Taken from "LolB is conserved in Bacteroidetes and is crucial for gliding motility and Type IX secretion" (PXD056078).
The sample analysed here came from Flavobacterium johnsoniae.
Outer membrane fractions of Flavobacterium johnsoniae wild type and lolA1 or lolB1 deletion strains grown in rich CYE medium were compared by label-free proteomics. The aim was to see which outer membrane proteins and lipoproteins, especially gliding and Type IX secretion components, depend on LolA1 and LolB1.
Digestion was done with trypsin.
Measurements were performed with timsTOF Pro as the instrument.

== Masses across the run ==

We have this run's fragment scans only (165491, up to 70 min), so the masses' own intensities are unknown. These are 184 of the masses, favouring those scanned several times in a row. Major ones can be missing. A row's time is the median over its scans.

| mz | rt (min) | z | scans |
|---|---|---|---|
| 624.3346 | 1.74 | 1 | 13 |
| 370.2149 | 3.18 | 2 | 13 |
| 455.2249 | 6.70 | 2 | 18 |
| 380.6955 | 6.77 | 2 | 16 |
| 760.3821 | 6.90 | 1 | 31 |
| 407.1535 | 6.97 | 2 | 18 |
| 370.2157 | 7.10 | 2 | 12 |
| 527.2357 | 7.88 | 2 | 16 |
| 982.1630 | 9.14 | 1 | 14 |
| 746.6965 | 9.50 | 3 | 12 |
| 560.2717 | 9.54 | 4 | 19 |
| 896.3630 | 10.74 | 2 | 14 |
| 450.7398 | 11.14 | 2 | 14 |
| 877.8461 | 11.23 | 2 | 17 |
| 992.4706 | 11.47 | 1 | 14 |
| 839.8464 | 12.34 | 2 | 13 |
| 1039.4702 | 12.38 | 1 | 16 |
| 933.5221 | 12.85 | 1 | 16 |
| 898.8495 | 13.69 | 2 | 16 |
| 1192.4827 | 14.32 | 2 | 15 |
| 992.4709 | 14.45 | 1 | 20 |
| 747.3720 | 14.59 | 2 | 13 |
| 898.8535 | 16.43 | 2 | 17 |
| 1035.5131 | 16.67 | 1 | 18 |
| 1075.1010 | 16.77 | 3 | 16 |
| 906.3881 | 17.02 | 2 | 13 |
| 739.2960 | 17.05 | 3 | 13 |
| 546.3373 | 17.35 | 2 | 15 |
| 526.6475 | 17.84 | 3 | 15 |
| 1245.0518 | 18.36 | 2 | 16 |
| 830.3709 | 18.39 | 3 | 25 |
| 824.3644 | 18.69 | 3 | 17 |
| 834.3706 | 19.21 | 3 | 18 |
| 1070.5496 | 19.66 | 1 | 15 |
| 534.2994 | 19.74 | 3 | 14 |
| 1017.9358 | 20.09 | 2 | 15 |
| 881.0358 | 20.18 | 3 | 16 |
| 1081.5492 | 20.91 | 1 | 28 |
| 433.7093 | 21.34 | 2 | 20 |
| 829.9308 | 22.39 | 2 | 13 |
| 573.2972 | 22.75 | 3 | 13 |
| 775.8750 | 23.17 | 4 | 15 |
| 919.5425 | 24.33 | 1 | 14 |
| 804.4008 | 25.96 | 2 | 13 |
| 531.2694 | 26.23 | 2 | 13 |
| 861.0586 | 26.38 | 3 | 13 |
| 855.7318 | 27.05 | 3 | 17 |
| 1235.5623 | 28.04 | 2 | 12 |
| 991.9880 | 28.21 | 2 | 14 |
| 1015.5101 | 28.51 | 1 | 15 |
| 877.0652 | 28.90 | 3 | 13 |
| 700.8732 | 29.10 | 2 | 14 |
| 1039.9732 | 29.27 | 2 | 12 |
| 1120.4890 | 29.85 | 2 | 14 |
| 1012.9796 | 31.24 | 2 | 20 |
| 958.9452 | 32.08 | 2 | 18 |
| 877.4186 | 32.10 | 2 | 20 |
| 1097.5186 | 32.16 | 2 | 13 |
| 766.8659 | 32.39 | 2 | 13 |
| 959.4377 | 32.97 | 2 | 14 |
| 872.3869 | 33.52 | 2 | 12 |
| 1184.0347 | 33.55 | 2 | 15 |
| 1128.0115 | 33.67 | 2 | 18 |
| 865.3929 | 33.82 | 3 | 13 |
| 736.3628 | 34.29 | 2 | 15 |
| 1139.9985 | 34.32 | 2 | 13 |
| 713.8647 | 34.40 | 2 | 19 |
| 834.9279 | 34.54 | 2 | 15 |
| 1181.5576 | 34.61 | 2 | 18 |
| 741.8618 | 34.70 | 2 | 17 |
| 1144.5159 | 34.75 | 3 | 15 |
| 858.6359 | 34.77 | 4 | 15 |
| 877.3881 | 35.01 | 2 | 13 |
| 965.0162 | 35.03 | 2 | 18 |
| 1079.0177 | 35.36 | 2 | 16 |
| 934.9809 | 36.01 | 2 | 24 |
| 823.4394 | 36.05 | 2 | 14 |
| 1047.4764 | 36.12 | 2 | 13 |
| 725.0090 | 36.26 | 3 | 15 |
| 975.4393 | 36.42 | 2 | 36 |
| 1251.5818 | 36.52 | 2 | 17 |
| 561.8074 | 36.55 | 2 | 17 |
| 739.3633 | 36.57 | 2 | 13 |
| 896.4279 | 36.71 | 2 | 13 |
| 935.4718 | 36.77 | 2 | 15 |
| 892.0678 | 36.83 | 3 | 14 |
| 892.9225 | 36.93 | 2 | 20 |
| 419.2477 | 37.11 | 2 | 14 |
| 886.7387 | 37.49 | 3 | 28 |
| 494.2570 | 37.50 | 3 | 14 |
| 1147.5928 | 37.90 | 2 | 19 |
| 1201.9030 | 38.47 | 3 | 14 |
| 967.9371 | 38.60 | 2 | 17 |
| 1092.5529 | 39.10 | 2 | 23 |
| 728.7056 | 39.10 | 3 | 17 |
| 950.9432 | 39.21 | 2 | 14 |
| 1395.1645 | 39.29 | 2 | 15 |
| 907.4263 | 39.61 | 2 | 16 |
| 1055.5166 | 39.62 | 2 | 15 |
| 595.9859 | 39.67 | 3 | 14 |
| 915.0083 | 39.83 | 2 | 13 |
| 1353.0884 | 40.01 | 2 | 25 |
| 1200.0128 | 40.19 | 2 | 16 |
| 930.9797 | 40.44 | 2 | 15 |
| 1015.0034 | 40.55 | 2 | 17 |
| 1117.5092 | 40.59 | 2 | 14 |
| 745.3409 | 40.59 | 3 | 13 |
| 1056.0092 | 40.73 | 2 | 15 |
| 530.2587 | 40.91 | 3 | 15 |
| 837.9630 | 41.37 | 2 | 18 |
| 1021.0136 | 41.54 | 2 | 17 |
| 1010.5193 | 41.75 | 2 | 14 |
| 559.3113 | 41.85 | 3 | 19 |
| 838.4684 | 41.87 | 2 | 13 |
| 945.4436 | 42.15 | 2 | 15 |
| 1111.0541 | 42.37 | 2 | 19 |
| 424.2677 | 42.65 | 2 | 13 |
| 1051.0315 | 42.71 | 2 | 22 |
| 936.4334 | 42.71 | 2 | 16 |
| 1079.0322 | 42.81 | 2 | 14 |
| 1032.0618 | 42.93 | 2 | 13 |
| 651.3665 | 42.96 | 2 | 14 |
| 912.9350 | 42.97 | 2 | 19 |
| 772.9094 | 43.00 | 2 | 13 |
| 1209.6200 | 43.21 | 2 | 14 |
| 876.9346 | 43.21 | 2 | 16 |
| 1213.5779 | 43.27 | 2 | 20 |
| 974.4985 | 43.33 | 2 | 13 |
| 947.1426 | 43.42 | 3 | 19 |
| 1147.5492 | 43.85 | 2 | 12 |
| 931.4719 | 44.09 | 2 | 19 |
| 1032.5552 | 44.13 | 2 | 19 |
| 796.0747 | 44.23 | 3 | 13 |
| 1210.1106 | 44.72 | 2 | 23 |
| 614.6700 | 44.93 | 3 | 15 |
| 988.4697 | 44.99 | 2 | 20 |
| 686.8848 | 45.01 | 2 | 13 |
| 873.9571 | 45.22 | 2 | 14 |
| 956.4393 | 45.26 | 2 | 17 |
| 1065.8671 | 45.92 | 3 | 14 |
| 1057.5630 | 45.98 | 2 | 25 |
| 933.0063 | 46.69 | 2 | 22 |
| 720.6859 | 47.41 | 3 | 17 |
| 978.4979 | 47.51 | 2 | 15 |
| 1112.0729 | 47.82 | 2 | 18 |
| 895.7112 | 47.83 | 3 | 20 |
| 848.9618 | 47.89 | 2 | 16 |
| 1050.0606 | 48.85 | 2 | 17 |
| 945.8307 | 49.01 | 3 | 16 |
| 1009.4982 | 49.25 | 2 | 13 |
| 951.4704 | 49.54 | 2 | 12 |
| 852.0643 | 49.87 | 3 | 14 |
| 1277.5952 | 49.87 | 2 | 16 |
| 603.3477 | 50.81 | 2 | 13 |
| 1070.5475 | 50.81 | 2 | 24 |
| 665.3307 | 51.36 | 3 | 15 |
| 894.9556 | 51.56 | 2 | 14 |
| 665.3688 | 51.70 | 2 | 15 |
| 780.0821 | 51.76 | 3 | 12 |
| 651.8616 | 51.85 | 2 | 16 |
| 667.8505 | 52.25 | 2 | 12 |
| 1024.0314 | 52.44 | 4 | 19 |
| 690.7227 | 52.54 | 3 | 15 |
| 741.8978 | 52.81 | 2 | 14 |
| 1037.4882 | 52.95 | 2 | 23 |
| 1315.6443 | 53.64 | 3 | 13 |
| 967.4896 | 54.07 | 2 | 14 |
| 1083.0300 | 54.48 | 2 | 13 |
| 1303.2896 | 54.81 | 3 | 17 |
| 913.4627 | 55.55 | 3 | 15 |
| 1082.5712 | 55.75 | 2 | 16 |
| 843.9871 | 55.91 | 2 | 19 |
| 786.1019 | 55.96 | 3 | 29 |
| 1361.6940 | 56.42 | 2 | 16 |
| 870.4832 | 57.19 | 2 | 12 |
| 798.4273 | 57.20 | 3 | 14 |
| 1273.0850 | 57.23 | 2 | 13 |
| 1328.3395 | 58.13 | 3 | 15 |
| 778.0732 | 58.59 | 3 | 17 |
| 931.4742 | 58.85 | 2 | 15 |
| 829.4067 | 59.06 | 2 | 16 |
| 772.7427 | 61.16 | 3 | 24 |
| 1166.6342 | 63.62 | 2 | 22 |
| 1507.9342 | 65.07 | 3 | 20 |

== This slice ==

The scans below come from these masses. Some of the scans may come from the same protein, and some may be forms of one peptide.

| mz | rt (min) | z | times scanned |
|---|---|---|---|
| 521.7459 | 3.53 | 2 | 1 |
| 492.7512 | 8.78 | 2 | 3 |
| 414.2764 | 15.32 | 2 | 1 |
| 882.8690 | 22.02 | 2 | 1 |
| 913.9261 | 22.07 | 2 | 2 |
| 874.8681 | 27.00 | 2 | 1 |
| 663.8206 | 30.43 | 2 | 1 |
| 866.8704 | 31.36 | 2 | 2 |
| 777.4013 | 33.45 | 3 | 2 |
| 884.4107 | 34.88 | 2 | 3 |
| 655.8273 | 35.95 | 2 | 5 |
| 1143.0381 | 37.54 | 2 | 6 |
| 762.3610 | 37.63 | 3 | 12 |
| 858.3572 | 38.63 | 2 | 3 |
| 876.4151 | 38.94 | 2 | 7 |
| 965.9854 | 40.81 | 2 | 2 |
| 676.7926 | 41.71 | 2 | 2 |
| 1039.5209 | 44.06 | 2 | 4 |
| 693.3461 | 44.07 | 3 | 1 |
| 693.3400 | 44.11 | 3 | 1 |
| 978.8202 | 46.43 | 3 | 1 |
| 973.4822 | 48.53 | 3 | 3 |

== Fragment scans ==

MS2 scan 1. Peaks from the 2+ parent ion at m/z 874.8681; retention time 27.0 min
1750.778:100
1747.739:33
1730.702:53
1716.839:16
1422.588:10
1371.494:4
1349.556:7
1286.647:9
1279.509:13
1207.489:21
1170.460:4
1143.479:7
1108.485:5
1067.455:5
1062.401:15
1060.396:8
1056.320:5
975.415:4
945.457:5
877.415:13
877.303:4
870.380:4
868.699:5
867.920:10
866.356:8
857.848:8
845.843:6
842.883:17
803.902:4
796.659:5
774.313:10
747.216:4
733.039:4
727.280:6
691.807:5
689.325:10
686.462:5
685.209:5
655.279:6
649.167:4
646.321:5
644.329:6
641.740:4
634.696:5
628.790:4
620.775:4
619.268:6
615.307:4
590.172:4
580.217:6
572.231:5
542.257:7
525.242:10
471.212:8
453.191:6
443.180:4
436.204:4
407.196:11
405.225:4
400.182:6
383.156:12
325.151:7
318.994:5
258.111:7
Peptide: QEAAAAFGNDGM[+15.9949]YMEK
Assignment confidence: high
Other contenders: QEAAAAFGNDGMYM[+15.9949]EK (very low)
The fragments leave the site open.
Protein: Biotin carboxylase (SAMN05444388_111143, A0A1M5TIG9)
Annotated peaks under the best match:
- y(3) +MEK, 407.196
- y(6) +GM[+15.9949]Y, 774.313
- y(9) +GND, 1060.396
- y(10) +F, 1207.489
- y(12) +AA, 1349.556
- b(2) +QE, 258.111
- b(4) +AA, 400.182
- b(5) +A, 471.212
- b(6) +A, 542.257
- b(7) +F, 689.325
- b(10) +GND, 975.415
- y(10)-64, 1143.479
- b(4)-17, 383.156
- parent-17^2+, 866.356

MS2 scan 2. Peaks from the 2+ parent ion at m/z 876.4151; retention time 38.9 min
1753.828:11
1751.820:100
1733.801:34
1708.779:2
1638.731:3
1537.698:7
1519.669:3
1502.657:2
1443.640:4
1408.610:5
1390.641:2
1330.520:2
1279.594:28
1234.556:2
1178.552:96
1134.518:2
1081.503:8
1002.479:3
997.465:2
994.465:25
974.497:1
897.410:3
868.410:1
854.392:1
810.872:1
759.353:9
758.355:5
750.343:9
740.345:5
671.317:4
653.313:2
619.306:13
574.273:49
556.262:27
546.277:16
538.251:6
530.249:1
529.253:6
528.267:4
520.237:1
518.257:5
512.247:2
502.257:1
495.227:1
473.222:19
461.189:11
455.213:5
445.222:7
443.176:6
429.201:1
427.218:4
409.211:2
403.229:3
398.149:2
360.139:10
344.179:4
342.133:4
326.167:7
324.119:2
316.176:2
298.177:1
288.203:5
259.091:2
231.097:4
Peptide: LTEETPSPFMTDDLR
Assignment confidence: very high
Protein: Biotin carboxylase (SAMN05444388_111143, A0A1M5TIG9)
Annotated peaks:
- y(2) +LR, 288.203
- y(3) +D, 403.229
- y(4) +D, 518.257
- y(5) +T, 619.306
- y(6) +M, 750.343
- y(7) +F, 897.410
- y(8) +P, 994.465
- y(9) +S, 1081.503
- y(10) +P, 1178.552
- y(11) +T, 1279.594
- y(13) +EE, 1537.698
- y(14) +T, 1638.731
- b(3) +LTE, 344.179
- b(4) +E, 473.222
- b(5) +T, 574.273
- b(6) +P, 671.317
- b(7) +S, 758.355
- b(9) +PF, 1002.479
- b(11) +MT, 1234.556
- y(12)-18, 1390.641
- y(13)-18, 1519.669
- y(14)-18^2+, 810.872
- b(3)-18, 326.167
- b(4)-18, 455.213
- b(5)-18, 556.262
- b(6)-18, 653.313
- b(7)-18, 740.345
- a(5), 546.277
- parent, 1751.820
- internal TE, 231.097
- internal EE, 259.091
- internal TEE, 360.139
- internal TEET, 461.189

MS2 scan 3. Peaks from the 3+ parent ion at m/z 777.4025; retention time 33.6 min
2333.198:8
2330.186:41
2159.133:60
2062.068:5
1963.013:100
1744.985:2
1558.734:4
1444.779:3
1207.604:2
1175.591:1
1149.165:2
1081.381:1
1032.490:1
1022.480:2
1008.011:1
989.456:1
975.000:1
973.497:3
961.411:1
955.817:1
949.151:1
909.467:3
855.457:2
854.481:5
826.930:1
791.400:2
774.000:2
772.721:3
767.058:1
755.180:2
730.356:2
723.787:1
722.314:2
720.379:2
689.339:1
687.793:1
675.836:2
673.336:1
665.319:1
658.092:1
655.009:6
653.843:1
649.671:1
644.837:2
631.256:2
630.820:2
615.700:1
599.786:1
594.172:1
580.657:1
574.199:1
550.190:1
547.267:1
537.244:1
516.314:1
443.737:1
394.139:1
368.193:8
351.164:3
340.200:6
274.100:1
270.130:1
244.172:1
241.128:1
Peptide: GNPVPNVAHVDLTNPMASQQLK
Assignment confidence: low
Annotated peaks:
- y(4), 516.314
- y(12)^2+, 673.336
- y(14)^2+ +HV, 791.400
- y(15)^2+ +A, 826.930
- y(18) +PNV, 1963.013
- y(19) +V, 2062.068
- y(20) +P, 2159.133
- y(20)^3+, 720.379
- b(4), 368.193
- b(9)^2+, 443.737
- y(18)-17^2+, 973.497
- b(4)-17, 351.164
- a(3), 241.128
- a(4), 340.200
- parent, 2330.186

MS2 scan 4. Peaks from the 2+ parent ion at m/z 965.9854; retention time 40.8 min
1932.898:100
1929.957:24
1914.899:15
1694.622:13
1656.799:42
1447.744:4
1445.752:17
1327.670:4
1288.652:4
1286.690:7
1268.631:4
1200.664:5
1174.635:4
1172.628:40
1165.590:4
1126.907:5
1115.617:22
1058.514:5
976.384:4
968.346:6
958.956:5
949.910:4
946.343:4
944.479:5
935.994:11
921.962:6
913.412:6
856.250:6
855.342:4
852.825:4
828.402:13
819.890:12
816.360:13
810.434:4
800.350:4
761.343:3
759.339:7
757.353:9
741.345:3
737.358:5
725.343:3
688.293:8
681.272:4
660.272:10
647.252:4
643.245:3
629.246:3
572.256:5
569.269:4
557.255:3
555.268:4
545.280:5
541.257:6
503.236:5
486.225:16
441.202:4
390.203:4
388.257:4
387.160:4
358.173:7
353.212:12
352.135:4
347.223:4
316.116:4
Peptide: ADEAVC[+57.0215]IGPPPSNLSYLK
Assignment confidence: high
Protein: Biotin carboxylase (SAMN05444388_111143, A0A1M5TIG9)
Annotated peaks:
- y(10), 1115.617
- y(11) +G, 1172.628
- y(13) +C[+57.0215]I, 1445.752
- b(3) +ADE, 316.116
- b(5) +AV, 486.225
- b(7) +C[+57.0215]I, 759.339
- b(8) +G, 816.360
- b(9) +P, 913.412
- y(17)-17^2+, 921.962

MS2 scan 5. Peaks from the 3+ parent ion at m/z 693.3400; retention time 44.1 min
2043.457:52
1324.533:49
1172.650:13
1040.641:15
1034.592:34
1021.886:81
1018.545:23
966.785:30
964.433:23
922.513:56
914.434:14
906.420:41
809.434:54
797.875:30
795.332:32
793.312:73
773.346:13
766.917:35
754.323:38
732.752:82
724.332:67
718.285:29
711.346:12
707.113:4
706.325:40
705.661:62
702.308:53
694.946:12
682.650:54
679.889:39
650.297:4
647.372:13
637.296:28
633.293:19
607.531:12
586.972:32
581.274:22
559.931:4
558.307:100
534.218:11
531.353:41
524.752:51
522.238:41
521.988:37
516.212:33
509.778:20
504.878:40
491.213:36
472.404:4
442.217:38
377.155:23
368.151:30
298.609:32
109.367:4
Peptide: FADEAVC[+57.0215]IGPPPSNLSYLK
Assignment confidence: high
Protein: Biotin carboxylase (SAMN05444388_111143, A0A1M5TIG9)
Annotated peaks:
- y(9), 1018.545
- y(9)^2+, 509.778
- y(10)^2+ +P, 558.307
- y(11) +G, 1172.650
- b(5), 534.218
- b(6) +V, 633.293
- b(7) +C[+57.0215], 793.312
- b(8) +I, 906.420
- b(5)-18, 516.212

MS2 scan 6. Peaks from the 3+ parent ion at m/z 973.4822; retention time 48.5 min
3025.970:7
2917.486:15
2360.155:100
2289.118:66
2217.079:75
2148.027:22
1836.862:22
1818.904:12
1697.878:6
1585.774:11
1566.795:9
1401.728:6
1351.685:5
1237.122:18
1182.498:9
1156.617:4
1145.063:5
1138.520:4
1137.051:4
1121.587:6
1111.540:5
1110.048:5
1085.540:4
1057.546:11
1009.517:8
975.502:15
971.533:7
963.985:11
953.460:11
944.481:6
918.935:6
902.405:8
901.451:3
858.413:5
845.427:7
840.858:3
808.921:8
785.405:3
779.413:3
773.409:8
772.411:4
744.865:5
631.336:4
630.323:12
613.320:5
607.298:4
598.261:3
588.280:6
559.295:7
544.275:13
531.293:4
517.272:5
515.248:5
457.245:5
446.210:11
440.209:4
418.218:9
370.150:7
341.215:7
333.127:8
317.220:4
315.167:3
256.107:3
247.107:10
Peptide: MSNIIAAAEITNADAIHPGYGFLSENAK
Assignment confidence: high
Protein: Biotin carboxylase (SAMN05444388_111143, A0A1M5TIG9)
Annotated peaks:
- y(10), 1085.540
- y(16)^2+, 845.427
- y(19)^2+ +ITN, 1009.517
- y(22) +AAE, 2289.118
- y(22)^2+, 1145.063
- y(23) +A, 2360.155
- y(24)^2+ +I, 1237.122
- b(3) +MSN, 333.127
- b(4) +I, 446.210
- b(5) +I, 559.295
- b(6) +A, 630.323
- b(8) +AA, 772.411
- b(9) +E, 901.451
- y(3)-17, 315.167
- a(4), 418.218

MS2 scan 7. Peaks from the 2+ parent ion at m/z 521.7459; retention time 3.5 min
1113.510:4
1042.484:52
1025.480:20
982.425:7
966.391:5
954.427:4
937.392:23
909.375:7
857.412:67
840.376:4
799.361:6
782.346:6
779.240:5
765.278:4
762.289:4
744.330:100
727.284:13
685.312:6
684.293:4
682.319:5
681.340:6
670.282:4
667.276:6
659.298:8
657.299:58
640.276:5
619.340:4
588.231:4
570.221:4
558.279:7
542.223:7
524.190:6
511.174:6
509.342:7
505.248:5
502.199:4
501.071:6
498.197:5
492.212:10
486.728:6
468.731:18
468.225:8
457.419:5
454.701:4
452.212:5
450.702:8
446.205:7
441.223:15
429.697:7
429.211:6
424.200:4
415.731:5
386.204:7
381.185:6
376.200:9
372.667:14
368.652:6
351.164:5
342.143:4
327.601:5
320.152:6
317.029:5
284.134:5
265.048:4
Peptide: ANLSTDHER
Assignment confidence: very high
Protein: Four helix bundle protein (Fjoh_0717, A5FM25)
Annotated peaks:
- y(3) +HER, 441.223
- y(5) +TD, 657.299
- y(6) +S, 744.330
- y(6)^2+, 372.667
- y(7) +L, 857.412
- y(7)^2+, 429.211
- b(4), 386.204
- y(3)-17, 424.200
- y(5)-17, 640.276
- y(5)-18^2+, 320.152
- y(7)-17, 840.376
- y(8)-17, 954.427

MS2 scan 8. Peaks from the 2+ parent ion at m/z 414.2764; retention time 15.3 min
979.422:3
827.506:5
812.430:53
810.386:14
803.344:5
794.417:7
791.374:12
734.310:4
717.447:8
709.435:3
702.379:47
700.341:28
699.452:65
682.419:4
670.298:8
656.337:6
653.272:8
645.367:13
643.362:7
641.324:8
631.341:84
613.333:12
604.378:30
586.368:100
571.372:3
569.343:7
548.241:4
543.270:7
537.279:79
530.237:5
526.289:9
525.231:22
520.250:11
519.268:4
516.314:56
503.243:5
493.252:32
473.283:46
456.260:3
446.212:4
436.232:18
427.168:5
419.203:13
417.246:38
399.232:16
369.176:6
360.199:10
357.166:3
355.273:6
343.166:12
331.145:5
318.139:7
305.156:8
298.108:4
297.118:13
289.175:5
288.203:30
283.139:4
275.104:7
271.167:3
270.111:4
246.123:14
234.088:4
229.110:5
Peptide: KILIANR
Assignment confidence: high
Protein: Biotin carboxylase (SAMN05444388_111143, A0A1M5TIG9)
Annotated peaks:
- y(3) +ANR, 360.199
- y(4) +I, 473.283
- y(5) +L, 586.368
- y(6) +I, 699.452
- b(3) +KIL, 355.273
- y(4)-17, 456.260
- y(5)-17, 569.343
- y(6)-17, 682.419

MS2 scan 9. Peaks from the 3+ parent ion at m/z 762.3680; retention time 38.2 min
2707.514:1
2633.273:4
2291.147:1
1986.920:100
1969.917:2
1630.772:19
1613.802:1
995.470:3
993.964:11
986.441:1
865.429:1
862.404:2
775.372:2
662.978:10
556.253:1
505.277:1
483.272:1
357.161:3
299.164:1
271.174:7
Peptide: AAGVPC[+57.0215]VPGSDGLLESYEHAQK
Assignment confidence: high
Protein: Biotin carboxylase (SAMN05444388_111143, A0A1M5TIG9)
Annotated peaks:
- y(4), 483.272
- y(6) +YE, 775.372
- y(7) +S, 862.404
- y(15), 1630.772
- y(16)^2+ +V, 865.429
- y(18) +PC[+57.0215], 1986.920
- y(18)^2+, 993.964
- b(6), 556.253
- internal VPC[+57.0215], 357.161

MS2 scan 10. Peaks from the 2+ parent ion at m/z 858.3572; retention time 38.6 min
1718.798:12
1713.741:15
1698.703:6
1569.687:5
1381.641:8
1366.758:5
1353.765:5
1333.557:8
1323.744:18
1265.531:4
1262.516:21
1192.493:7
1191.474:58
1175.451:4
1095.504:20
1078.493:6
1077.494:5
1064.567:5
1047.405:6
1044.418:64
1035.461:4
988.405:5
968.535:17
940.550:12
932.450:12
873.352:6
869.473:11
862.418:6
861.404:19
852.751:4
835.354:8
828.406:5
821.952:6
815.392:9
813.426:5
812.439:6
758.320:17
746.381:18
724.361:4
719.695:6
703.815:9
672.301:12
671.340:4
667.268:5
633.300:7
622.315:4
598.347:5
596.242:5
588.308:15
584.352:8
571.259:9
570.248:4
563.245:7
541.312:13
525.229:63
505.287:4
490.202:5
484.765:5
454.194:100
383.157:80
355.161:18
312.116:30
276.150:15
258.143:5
Peptide: [-17.0265]-QEAAAAFGNDGMYMEK
Assignment confidence: very high
Protein: Biotin carboxylase (SAMN05444388_111143, A0A1M5TIG9)
Annotated peaks:
- y(2) +EK, 276.150
- y(4) +YM, 570.248
- y(6) +GM, 758.320
- y(7) +D, 873.352
- y(9) +GN, 1044.418
- y(10) +F, 1191.474
- y(10)^2+, 596.242
- y(11) +A, 1262.516
- y(12) +A, 1333.557
- y(12)^2+, 667.268
- b(3) +[-17.0265]-QEA, 312.116
- b(4) +A, 383.157
- b(5) +A, 454.194
- b(6) +A, 525.229
- b(7) +F, 672.301
- y(2)-18, 258.143
- a(4), 355.161
Probably mixed in: RNTLVNGGGVILEGVYADGTPNTTR, 3+, precursor 858.78. Ions: b(5) 584.352, y(5) 588.308, y(7) 746.381, b(8) 812.439, y(8) 861.404, y(10) 1095.504, b(13) 1323.744

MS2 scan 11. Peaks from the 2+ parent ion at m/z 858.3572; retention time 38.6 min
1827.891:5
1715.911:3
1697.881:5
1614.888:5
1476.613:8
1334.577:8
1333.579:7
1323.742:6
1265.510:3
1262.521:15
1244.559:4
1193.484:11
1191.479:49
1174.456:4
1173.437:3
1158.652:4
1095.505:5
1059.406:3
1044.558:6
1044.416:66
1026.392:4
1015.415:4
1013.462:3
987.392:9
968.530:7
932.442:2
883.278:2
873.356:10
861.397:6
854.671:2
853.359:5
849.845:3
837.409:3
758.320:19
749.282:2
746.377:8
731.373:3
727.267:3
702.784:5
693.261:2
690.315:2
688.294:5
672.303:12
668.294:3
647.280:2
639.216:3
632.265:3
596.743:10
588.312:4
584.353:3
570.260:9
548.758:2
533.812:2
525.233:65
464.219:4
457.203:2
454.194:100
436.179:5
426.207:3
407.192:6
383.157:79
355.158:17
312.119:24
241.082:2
The same precursor as scan 10 and at about the same time. Recurring here: that scan's b(6), b(7), y(4), y(6), y(7), y(9), y(10) and y(11).
Peptide: [-17.0265]-QEAAAAFGNDGMYMEK
Assignment confidence: very high
Protein: Biotin carboxylase (SAMN05444388_111143, A0A1M5TIG9)
Annotated peaks:
- y(3) +MEK, 407.192
- y(4) +Y, 570.260
- y(6) +GM, 758.320
- y(7) +D, 873.356
- y(8) +N, 987.392
- y(9) +G, 1044.416
- y(10) +F, 1191.479
- y(11) +A, 1262.521
- b(2) +[-17.0265]-QE, 241.082
- b(3) +A, 312.119
- b(4) +A, 383.157
- b(5) +A, 454.194
- b(6) +A, 525.233
- b(7) +F, 672.303
- b(11), 1015.415
- y(9)-18, 1026.392
- y(10)-17, 1174.456
- b(5)-18, 436.179
- parent-17^2+, 849.845
Probably mixed in: RNTLVNGGGVILEGVYADGTPNTTR, 3+, precursor 858.78. Ions: b(5) 584.353, y(5) 588.312, y(7) 746.377, y(9) 932.442, b(10) 968.530, y(10) 1095.505, b(13) 1323.742

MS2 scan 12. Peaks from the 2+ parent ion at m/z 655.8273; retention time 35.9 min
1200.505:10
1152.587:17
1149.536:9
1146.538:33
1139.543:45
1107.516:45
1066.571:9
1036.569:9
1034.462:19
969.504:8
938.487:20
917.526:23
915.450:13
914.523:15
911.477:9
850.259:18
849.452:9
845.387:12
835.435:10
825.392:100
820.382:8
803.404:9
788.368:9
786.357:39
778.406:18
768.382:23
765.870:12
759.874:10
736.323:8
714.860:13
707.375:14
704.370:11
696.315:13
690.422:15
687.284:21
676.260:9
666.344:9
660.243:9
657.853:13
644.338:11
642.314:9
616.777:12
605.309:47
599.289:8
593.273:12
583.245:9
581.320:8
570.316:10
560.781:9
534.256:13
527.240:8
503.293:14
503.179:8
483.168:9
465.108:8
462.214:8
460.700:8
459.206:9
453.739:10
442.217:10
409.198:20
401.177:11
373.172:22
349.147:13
Peptide: TAAEIGYPVMMK
Assignment confidence: very high
Protein: Biotin carboxylase (SAMN05444388_111143, A0A1M5TIG9)
Annotated peaks:
- y(3) +MMK, 409.198
- y(5) +PV, 605.309
- y(6) +Y, 768.382
- y(7) +G, 825.392
- y(8) +I, 938.487
- b(4), 373.172
- b(8), 803.404
- y(10)-18^2+, 560.781
- b(11)-18, 1146.538

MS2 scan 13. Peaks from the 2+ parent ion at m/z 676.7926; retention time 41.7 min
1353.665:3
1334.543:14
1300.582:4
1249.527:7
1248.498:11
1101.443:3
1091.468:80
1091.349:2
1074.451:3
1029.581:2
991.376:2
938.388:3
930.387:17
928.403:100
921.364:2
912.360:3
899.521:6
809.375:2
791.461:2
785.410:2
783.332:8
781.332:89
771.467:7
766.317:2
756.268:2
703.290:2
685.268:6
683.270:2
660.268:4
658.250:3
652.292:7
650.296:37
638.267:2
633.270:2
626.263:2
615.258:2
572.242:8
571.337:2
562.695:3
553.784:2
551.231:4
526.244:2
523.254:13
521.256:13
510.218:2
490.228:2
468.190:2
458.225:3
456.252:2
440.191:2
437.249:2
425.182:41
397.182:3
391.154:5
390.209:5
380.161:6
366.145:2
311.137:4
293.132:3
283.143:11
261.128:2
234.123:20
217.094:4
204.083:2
Peptide: NFYFMEMNTR
Assignment confidence: very high
Protein: Biotin carboxylase (SAMN05444388_111143, A0A1M5TIG9)
Annotated peaks:
- y(3) +NTR, 390.209
- y(4) +M, 521.256
- y(5) +E, 650.296
- y(6) +M, 781.332
- y(7) +F, 928.403
- y(8) +Y, 1091.468
- b(3) +NFY, 425.182
- b(5) +FM, 703.290
- y(5)-17, 633.270
- a(2), 234.123
- a(3), 397.182
- internal FY-28, 283.143
- internal FY, 311.137

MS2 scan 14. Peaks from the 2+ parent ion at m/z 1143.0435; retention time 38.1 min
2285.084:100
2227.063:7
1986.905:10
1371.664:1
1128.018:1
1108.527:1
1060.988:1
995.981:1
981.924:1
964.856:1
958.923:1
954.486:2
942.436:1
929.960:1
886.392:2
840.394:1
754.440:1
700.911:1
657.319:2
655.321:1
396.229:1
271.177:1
Peptide: AAGVPC[+57.0215]VPGSDGLLESYEHAQK
Assignment confidence: low
Protein: Biotin carboxylase (SAMN05444388_111143, A0A1M5TIG9), if the peptide is right
Annotated peaks:
- y(18), 1986.905
- b(5), 396.229
- b(7) +C[+57.0215]V, 655.321
- y(12)-18, 1371.664
- b(21)-18^2+, 1060.988
- parent, 2285.084

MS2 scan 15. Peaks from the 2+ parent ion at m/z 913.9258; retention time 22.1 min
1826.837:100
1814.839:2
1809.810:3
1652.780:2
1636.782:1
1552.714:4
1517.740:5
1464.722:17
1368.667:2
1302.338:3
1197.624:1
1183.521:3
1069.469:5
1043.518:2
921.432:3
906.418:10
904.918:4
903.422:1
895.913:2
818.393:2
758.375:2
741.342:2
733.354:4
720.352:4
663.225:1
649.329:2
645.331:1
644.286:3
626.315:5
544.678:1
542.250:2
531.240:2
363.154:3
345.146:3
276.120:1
Peptide: SSTSPALNYGEAQSAESK
Assignment confidence: high
Protein: Four helix bundle protein (Fjoh_0717, A5FM25)
Annotated peaks:
- y(7), 720.352
- y(9) +GE, 906.418
- y(10) +Y, 1069.469
- y(11) +N, 1183.521
- y(14) +PAL, 1464.722
- y(16) +TS, 1652.780
- b(3) +SST, 276.120
- b(4) +S, 363.154
- b(6) +PA, 531.240
- b(8) +LN, 758.375
- b(9) +Y, 921.432
- y(16)-17^2+, 818.393
- b(4)-18, 345.146
- b(7)-18, 626.315
- b(8)-17, 741.342
- b(9)-18, 903.422
- parent-18^2+, 904.918
- parent, 1826.837

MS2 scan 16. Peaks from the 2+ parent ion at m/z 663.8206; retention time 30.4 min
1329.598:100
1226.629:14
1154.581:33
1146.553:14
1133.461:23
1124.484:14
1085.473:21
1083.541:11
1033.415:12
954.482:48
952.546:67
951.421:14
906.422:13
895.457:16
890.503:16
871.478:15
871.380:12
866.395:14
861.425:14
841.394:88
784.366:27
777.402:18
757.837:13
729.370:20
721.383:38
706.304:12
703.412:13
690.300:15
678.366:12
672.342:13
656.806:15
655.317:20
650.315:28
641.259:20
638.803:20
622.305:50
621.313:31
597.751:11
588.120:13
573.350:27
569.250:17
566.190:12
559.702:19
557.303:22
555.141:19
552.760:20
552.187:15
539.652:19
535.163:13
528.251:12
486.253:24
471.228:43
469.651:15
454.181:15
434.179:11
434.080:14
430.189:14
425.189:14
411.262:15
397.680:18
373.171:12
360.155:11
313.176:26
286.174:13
Compared with scan 12, this peptide measures about 15.99 Da heavier. Recurring here: scan 12's b(4). Moved by the same mass: that scan's y(3) to 425.189, y(6) to 784.366, y(7) to 841.394, y(8) to 954.482.
Peptide: TAAEIGYPVMM[+15.9949]K
Assignment confidence: low
Other contenders: TAAEIGYPVM[+15.9949]MK (low)
The fragments leave the site open.
Protein: Biotin carboxylase (SAMN05444388_111143, A0A1M5TIG9)
Annotated peaks under the best match:
- y(3) +MM[+15.9949]K, 425.189
- y(5) +PV, 621.313
- y(6) +Y, 784.366
- y(7) +G, 841.394
- y(8) +I, 954.482
- y(9) +E, 1083.541
- y(10) +A, 1154.581
- b(4), 373.171
- b(5) +I, 486.253
- y(7)-64, 777.402
- parent-17^2+, 655.317

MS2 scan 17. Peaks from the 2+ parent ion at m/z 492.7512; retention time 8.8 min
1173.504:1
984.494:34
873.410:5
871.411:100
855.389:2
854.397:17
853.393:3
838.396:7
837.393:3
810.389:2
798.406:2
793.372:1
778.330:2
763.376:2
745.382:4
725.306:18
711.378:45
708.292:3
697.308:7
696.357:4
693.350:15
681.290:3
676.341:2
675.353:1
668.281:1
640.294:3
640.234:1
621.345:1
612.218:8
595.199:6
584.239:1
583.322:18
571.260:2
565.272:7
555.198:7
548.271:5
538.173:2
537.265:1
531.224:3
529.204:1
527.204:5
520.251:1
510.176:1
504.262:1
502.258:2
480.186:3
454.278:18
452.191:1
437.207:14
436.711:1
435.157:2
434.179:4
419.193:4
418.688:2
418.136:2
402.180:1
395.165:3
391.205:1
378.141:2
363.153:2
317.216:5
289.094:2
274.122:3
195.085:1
Peptide: IC[+57.0215]QEHGIK
Assignment confidence: very high
Protein: Biotin carboxylase (SAMN05444388_111143, A0A1M5TIG9)
Annotated peaks:
- y(3) +GIK, 317.216
- y(4) +H, 454.278
- y(5) +E, 583.322
- y(6) +Q, 711.378
- y(7) +C[+57.0215], 871.411
- b(2) +IC[+57.0215], 274.122
- b(3) +Q, 402.180
- b(4) +E, 531.224
- b(5) +H, 668.281
- b(6) +G, 725.306
- b(6)^2+, 363.153
- b(7) +I, 838.396
- y(7)-18, 853.393
- a(6), 697.308
- a(7), 810.389
- parent, 984.494
- internal QEH, 395.165
- internal C[+57.0215]QE, 418.136
- internal QEHG, 452.191
- internal C[+57.0215]QEH, 555.198

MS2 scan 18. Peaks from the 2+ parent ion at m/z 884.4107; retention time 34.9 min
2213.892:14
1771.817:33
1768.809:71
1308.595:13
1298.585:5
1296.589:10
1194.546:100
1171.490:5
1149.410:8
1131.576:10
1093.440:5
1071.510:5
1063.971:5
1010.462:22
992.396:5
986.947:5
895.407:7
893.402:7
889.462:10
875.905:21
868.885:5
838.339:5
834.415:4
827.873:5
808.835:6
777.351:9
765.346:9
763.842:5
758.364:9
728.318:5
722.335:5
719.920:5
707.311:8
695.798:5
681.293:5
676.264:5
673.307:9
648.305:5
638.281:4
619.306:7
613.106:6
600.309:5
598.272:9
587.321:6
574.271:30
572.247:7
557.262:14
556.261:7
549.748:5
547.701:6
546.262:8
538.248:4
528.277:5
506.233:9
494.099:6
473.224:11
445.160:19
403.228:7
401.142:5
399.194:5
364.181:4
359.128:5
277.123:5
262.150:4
Compared with scan 2, the neutral mass is about 15.99 Da heavier. Shared peaks include scan 2's b(4), b(5), b(7), y(3) and y(5). Moved by the same mass: that scan's y(8) to 1010.462, y(10) to 1194.546.
Peptide: LTEETPSPFM[+15.9949]TDDLR
Assignment confidence: very high
Protein: Biotin carboxylase (SAMN05444388_111143, A0A1M5TIG9)
Annotated peaks:
- y(3) +DLR, 403.228
- y(5) +TD, 619.306
- y(8) +PFM[+15.9949], 1010.462
- y(10) +PS, 1194.546
- y(11)^2+ +T, 648.305
- y(13)^2+ +EE, 777.351
- y(14)^2+ +T, 827.873
- b(4), 473.224
- b(5) +T, 574.271
- b(7) +PS, 758.364
- y(7)-18, 895.407
- b(5)-18, 556.261
- parent-17^2+, 875.905

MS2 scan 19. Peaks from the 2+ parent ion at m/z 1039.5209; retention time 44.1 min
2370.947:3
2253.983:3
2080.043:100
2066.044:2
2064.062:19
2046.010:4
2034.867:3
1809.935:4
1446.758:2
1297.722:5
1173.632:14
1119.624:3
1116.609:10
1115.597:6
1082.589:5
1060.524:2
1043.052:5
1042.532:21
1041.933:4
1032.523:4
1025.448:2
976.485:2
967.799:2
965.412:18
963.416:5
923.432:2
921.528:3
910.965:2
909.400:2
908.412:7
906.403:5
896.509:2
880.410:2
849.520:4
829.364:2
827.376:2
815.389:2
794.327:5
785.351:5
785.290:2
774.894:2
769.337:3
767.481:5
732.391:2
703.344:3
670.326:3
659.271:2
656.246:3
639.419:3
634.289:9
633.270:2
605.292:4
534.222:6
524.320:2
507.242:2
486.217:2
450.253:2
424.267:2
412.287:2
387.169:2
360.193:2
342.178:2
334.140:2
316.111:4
Compared with scan 4, this peptide measures about 147.07 Da heavier. The peaks in common include that scan's y(10). Shifted by that mass: scan 4's b(7) to 906.403 (b(8) here), b(8) to 963.416 (b(9) here).
Peptide: FADEAVC[+57.0215]IGPPPSNLSYLK
Assignment confidence: low
Protein: Biotin carboxylase (SAMN05444388_111143, A0A1M5TIG9), if the peptide is right
Annotated peaks:
- y(10), 1115.597
- b(3) +FAD, 334.140
- b(5) +EA, 534.222
- b(8) +VC[+57.0215]I, 906.403
- b(9) +G, 963.416

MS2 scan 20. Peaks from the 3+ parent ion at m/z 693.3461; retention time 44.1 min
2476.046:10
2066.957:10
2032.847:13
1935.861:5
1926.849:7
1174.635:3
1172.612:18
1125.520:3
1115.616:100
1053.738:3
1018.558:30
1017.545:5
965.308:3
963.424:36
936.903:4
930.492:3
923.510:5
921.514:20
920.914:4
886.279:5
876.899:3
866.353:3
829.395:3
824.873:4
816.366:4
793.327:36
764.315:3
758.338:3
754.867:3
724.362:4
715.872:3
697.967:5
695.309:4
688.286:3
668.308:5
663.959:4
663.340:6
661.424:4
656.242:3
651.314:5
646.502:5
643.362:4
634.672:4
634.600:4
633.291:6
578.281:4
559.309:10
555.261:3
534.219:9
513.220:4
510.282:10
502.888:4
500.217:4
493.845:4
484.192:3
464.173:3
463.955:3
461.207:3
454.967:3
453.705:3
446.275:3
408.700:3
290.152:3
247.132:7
Same precursor as scan 5 and at about the same time. Recurring here: that scan's b(5), b(6), b(7) and y(9).
Peptide: FADEAVC[+57.0215]IGPPPSNLSYLK
Assignment confidence: high
Protein: Biotin carboxylase (SAMN05444388_111143, A0A1M5TIG9)
Annotated peaks:
- y(8), 921.514
- y(9) +P, 1018.558
- y(10) +P, 1115.616
- y(11) +G, 1172.612
- y(12)^2+ +I, 643.362
- b(5), 534.219
- b(6) +V, 633.291
- b(7) +C[+57.0215], 793.327
- b(9) +IG, 963.424
- y(4)-17^2+, 247.132

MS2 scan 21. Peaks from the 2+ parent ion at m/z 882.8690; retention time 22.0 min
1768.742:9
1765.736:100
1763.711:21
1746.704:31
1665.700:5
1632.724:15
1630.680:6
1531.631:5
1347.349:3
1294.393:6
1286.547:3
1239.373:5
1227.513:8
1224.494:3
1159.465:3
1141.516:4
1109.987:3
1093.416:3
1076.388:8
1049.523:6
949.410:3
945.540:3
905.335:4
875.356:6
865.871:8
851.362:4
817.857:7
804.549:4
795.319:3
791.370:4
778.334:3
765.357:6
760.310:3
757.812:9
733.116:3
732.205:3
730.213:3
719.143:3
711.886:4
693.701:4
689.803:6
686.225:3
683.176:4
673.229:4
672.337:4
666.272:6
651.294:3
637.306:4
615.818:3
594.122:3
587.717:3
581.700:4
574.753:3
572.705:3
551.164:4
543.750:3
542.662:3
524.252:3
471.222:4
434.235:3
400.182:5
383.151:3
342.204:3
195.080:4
Relative to scan 1, the neutral mass is about 16.00 Da heavier. Shared peaks include that scan's b(4) and b(5). Moved by the same mass: scan 1's y(9) to 1076.388.
Peptide: QEAAAAFGNDGM[+15.9949]YM[+15.9949]EK
Assignment confidence: high
Protein: Biotin carboxylase (SAMN05444388_111143, A0A1M5TIG9)
Annotated peaks:
- y(7), 905.335
- y(9) +GN, 1076.388
- b(4), 400.182
- b(5) +A, 471.222
- y(10)-64, 1159.465
- b(4)-17, 383.151
- b(6)-18, 524.252

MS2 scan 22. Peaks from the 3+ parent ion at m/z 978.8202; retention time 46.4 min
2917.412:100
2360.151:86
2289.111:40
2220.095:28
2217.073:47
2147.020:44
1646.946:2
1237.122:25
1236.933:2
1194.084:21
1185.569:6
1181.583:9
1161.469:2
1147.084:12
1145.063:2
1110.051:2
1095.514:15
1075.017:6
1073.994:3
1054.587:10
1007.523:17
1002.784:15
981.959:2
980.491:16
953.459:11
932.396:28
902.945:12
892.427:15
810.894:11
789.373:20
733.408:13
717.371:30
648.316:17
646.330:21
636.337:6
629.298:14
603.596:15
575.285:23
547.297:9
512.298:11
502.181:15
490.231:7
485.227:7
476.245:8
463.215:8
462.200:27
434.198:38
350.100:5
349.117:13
Relative to scan 6, this peptide measures about 16.01 Da heavier. Recurring here: that scan's y(22), y(22)^2+, y(23) and y(24)^2+. Moved by the same mass: scan 6's b(6) to 646.330.
Peptide: M[+15.9949]SNIIAAAEITNADAIHPGYGFLSENAK
Assignment confidence: high
Protein: Biotin carboxylase (SAMN05444388_111143, A0A1M5TIG9)
Annotated peaks:
- y(20), 2147.020
- y(22) +AA, 2289.111
- y(22)^2+, 1145.063
- y(23) +A, 2360.151
- y(24)^2+ +I, 1237.122
- b(3) +M[+15.9949]SN, 349.117
- b(4) +I, 462.200
- b(5) +I, 575.285
- b(6) +A, 646.330
- b(23)^2+, 1194.084
- b(6)-17, 629.298
- b(23)-17^2+, 1185.569

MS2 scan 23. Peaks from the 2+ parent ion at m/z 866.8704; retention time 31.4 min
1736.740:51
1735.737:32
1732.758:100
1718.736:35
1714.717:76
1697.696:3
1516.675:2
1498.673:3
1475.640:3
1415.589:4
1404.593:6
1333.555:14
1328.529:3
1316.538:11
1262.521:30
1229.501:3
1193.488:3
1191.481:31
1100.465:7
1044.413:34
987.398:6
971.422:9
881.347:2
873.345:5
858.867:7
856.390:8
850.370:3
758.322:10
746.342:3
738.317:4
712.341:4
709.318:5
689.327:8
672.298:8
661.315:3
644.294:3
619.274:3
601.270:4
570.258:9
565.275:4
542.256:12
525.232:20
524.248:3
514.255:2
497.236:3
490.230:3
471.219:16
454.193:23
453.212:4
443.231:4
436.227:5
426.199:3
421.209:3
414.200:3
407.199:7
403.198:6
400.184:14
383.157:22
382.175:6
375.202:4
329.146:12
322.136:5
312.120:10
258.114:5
Compared with scan 1, this peptide measures about 16.00 Da lighter. Shared peaks include scan 1's b(4), b(5), b(6), b(7) and y(3). Moved by the same mass: scan 1's y(6) to 758.322, y(9) to 1044.413, y(10) to 1191.481, y(12) to 1333.555.
Peptide: QEAAAAFGNDGMYMEK
Assignment confidence: very high
Protein: Biotin carboxylase (SAMN05444388_111143, A0A1M5TIG9)
Annotated peaks:
- y(3) +MEK, 407.199
- y(4) +Y, 570.258
- y(6) +GM, 758.322
- y(7) +D, 873.345
- y(8) +N, 987.398
- y(9) +G, 1044.413
- y(10) +F, 1191.481
- y(11) +A, 1262.521
- y(12) +A, 1333.555
- y(13) +A, 1404.593
- y(14) +A, 1475.640
- y(14)^2+, 738.317
- b(3) +QEA, 329.146
- b(4) +A, 400.184
- b(5) +A, 471.219
- b(6) +A, 542.256
- b(7) +F, 689.327
- b(8) +G, 746.342
- y(12)-17, 1316.538
- b(3)-17, 312.120
- b(4)-18, 382.175
- b(4)-17, 383.157
- b(5)-18, 453.212
- b(5)-17, 454.193
- b(6)-18, 524.248
- b(6)-17, 525.232
- b(7)-17, 672.298

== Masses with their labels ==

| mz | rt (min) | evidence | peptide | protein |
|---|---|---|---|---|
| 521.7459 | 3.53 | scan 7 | ANLSTDHER | Four helix bundle protein (A5FM25) |
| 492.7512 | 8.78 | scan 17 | IC[+57.0215]QEHGIK | Biotin carboxylase (A0A1M5TIG9) |
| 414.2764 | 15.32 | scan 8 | KILIANR | Biotin carboxylase (A0A1M5TIG9) |
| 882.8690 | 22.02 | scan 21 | QEAAAAFGNDGM[+15.9949]YM[+15.9949]EK | Biotin carboxylase (A0A1M5TIG9) |
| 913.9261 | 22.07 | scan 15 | SSTSPALNYGEAQSAESK | Four helix bundle protein (A5FM25) |
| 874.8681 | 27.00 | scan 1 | QEAAAAFGNDGM[+15.9949]YMEK (site uncertain) | Biotin carboxylase (A0A1M5TIG9) |
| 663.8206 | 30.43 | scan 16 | TAAEIGYPVMM[+15.9949]K (site uncertain) | Biotin carboxylase (A0A1M5TIG9) |
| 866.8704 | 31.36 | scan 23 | QEAAAAFGNDGMYMEK | Biotin carboxylase (A0A1M5TIG9) |
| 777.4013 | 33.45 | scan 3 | GNPVPNVAHVDLTNPMASQQLK (only a guess) | - |
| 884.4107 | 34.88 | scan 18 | LTEETPSPFM[+15.9949]TDDLR | Biotin carboxylase (A0A1M5TIG9) |
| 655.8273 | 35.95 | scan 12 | TAAEIGYPVMMK | Biotin carboxylase (A0A1M5TIG9) |
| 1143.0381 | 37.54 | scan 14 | AAGVPC[+57.0215]VPGSDGLLESYEHAQK (uncertain) | Biotin carboxylase (A0A1M5TIG9), if the peptide is right |
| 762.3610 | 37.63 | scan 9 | AAGVPC[+57.0215]VPGSDGLLESYEHAQK | Biotin carboxylase (A0A1M5TIG9) |
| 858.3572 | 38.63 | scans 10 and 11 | [-17.0265]-QEAAAAFGNDGMYMEK | Biotin carboxylase (A0A1M5TIG9) |
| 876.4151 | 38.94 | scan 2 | LTEETPSPFMTDDLR | Biotin carboxylase (A0A1M5TIG9) |
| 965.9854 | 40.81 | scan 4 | ADEAVC[+57.0215]IGPPPSNLSYLK | Biotin carboxylase (A0A1M5TIG9) |
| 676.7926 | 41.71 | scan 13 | NFYFMEMNTR | Biotin carboxylase (A0A1M5TIG9) |
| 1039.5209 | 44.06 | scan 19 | FADEAVC[+57.0215]IGPPPSNLSYLK (uncertain) | Biotin carboxylase (A0A1M5TIG9), if the peptide is right |
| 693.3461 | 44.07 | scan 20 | FADEAVC[+57.0215]IGPPPSNLSYLK | Biotin carboxylase (A0A1M5TIG9) |
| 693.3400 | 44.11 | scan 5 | FADEAVC[+57.0215]IGPPPSNLSYLK | Biotin carboxylase (A0A1M5TIG9) |
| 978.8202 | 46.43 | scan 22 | M[+15.9949]SNIIAAAEITNADAIHPGYGFLSENAK | Biotin carboxylase (A0A1M5TIG9) |
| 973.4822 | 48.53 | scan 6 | MSNIIAAAEITNADAIHPGYGFLSENAK | Biotin carboxylase (A0A1M5TIG9) |

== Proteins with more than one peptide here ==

- Scans 1, 2, 4, 5, 6, 8, 9, 10, 11, 12, 13, 16, 17, 18, 20, 21, 22 and 23: 10 peptides of Biotin carboxylase (SAMN05444388_111143, A0A1M5TIG9). These scans cover residues 4-10, 44-90, 94-101, 125-158, 186-201, 238-252 and 283-292 of its 448 residues. Scans 14 and 19 may belong here too.
- Scans 7 and 15: 2 peptides of Four helix bundle protein (Fjoh_0717, A5FM25). These scans cover residues 40-57 and 84-92 of its 118 residues.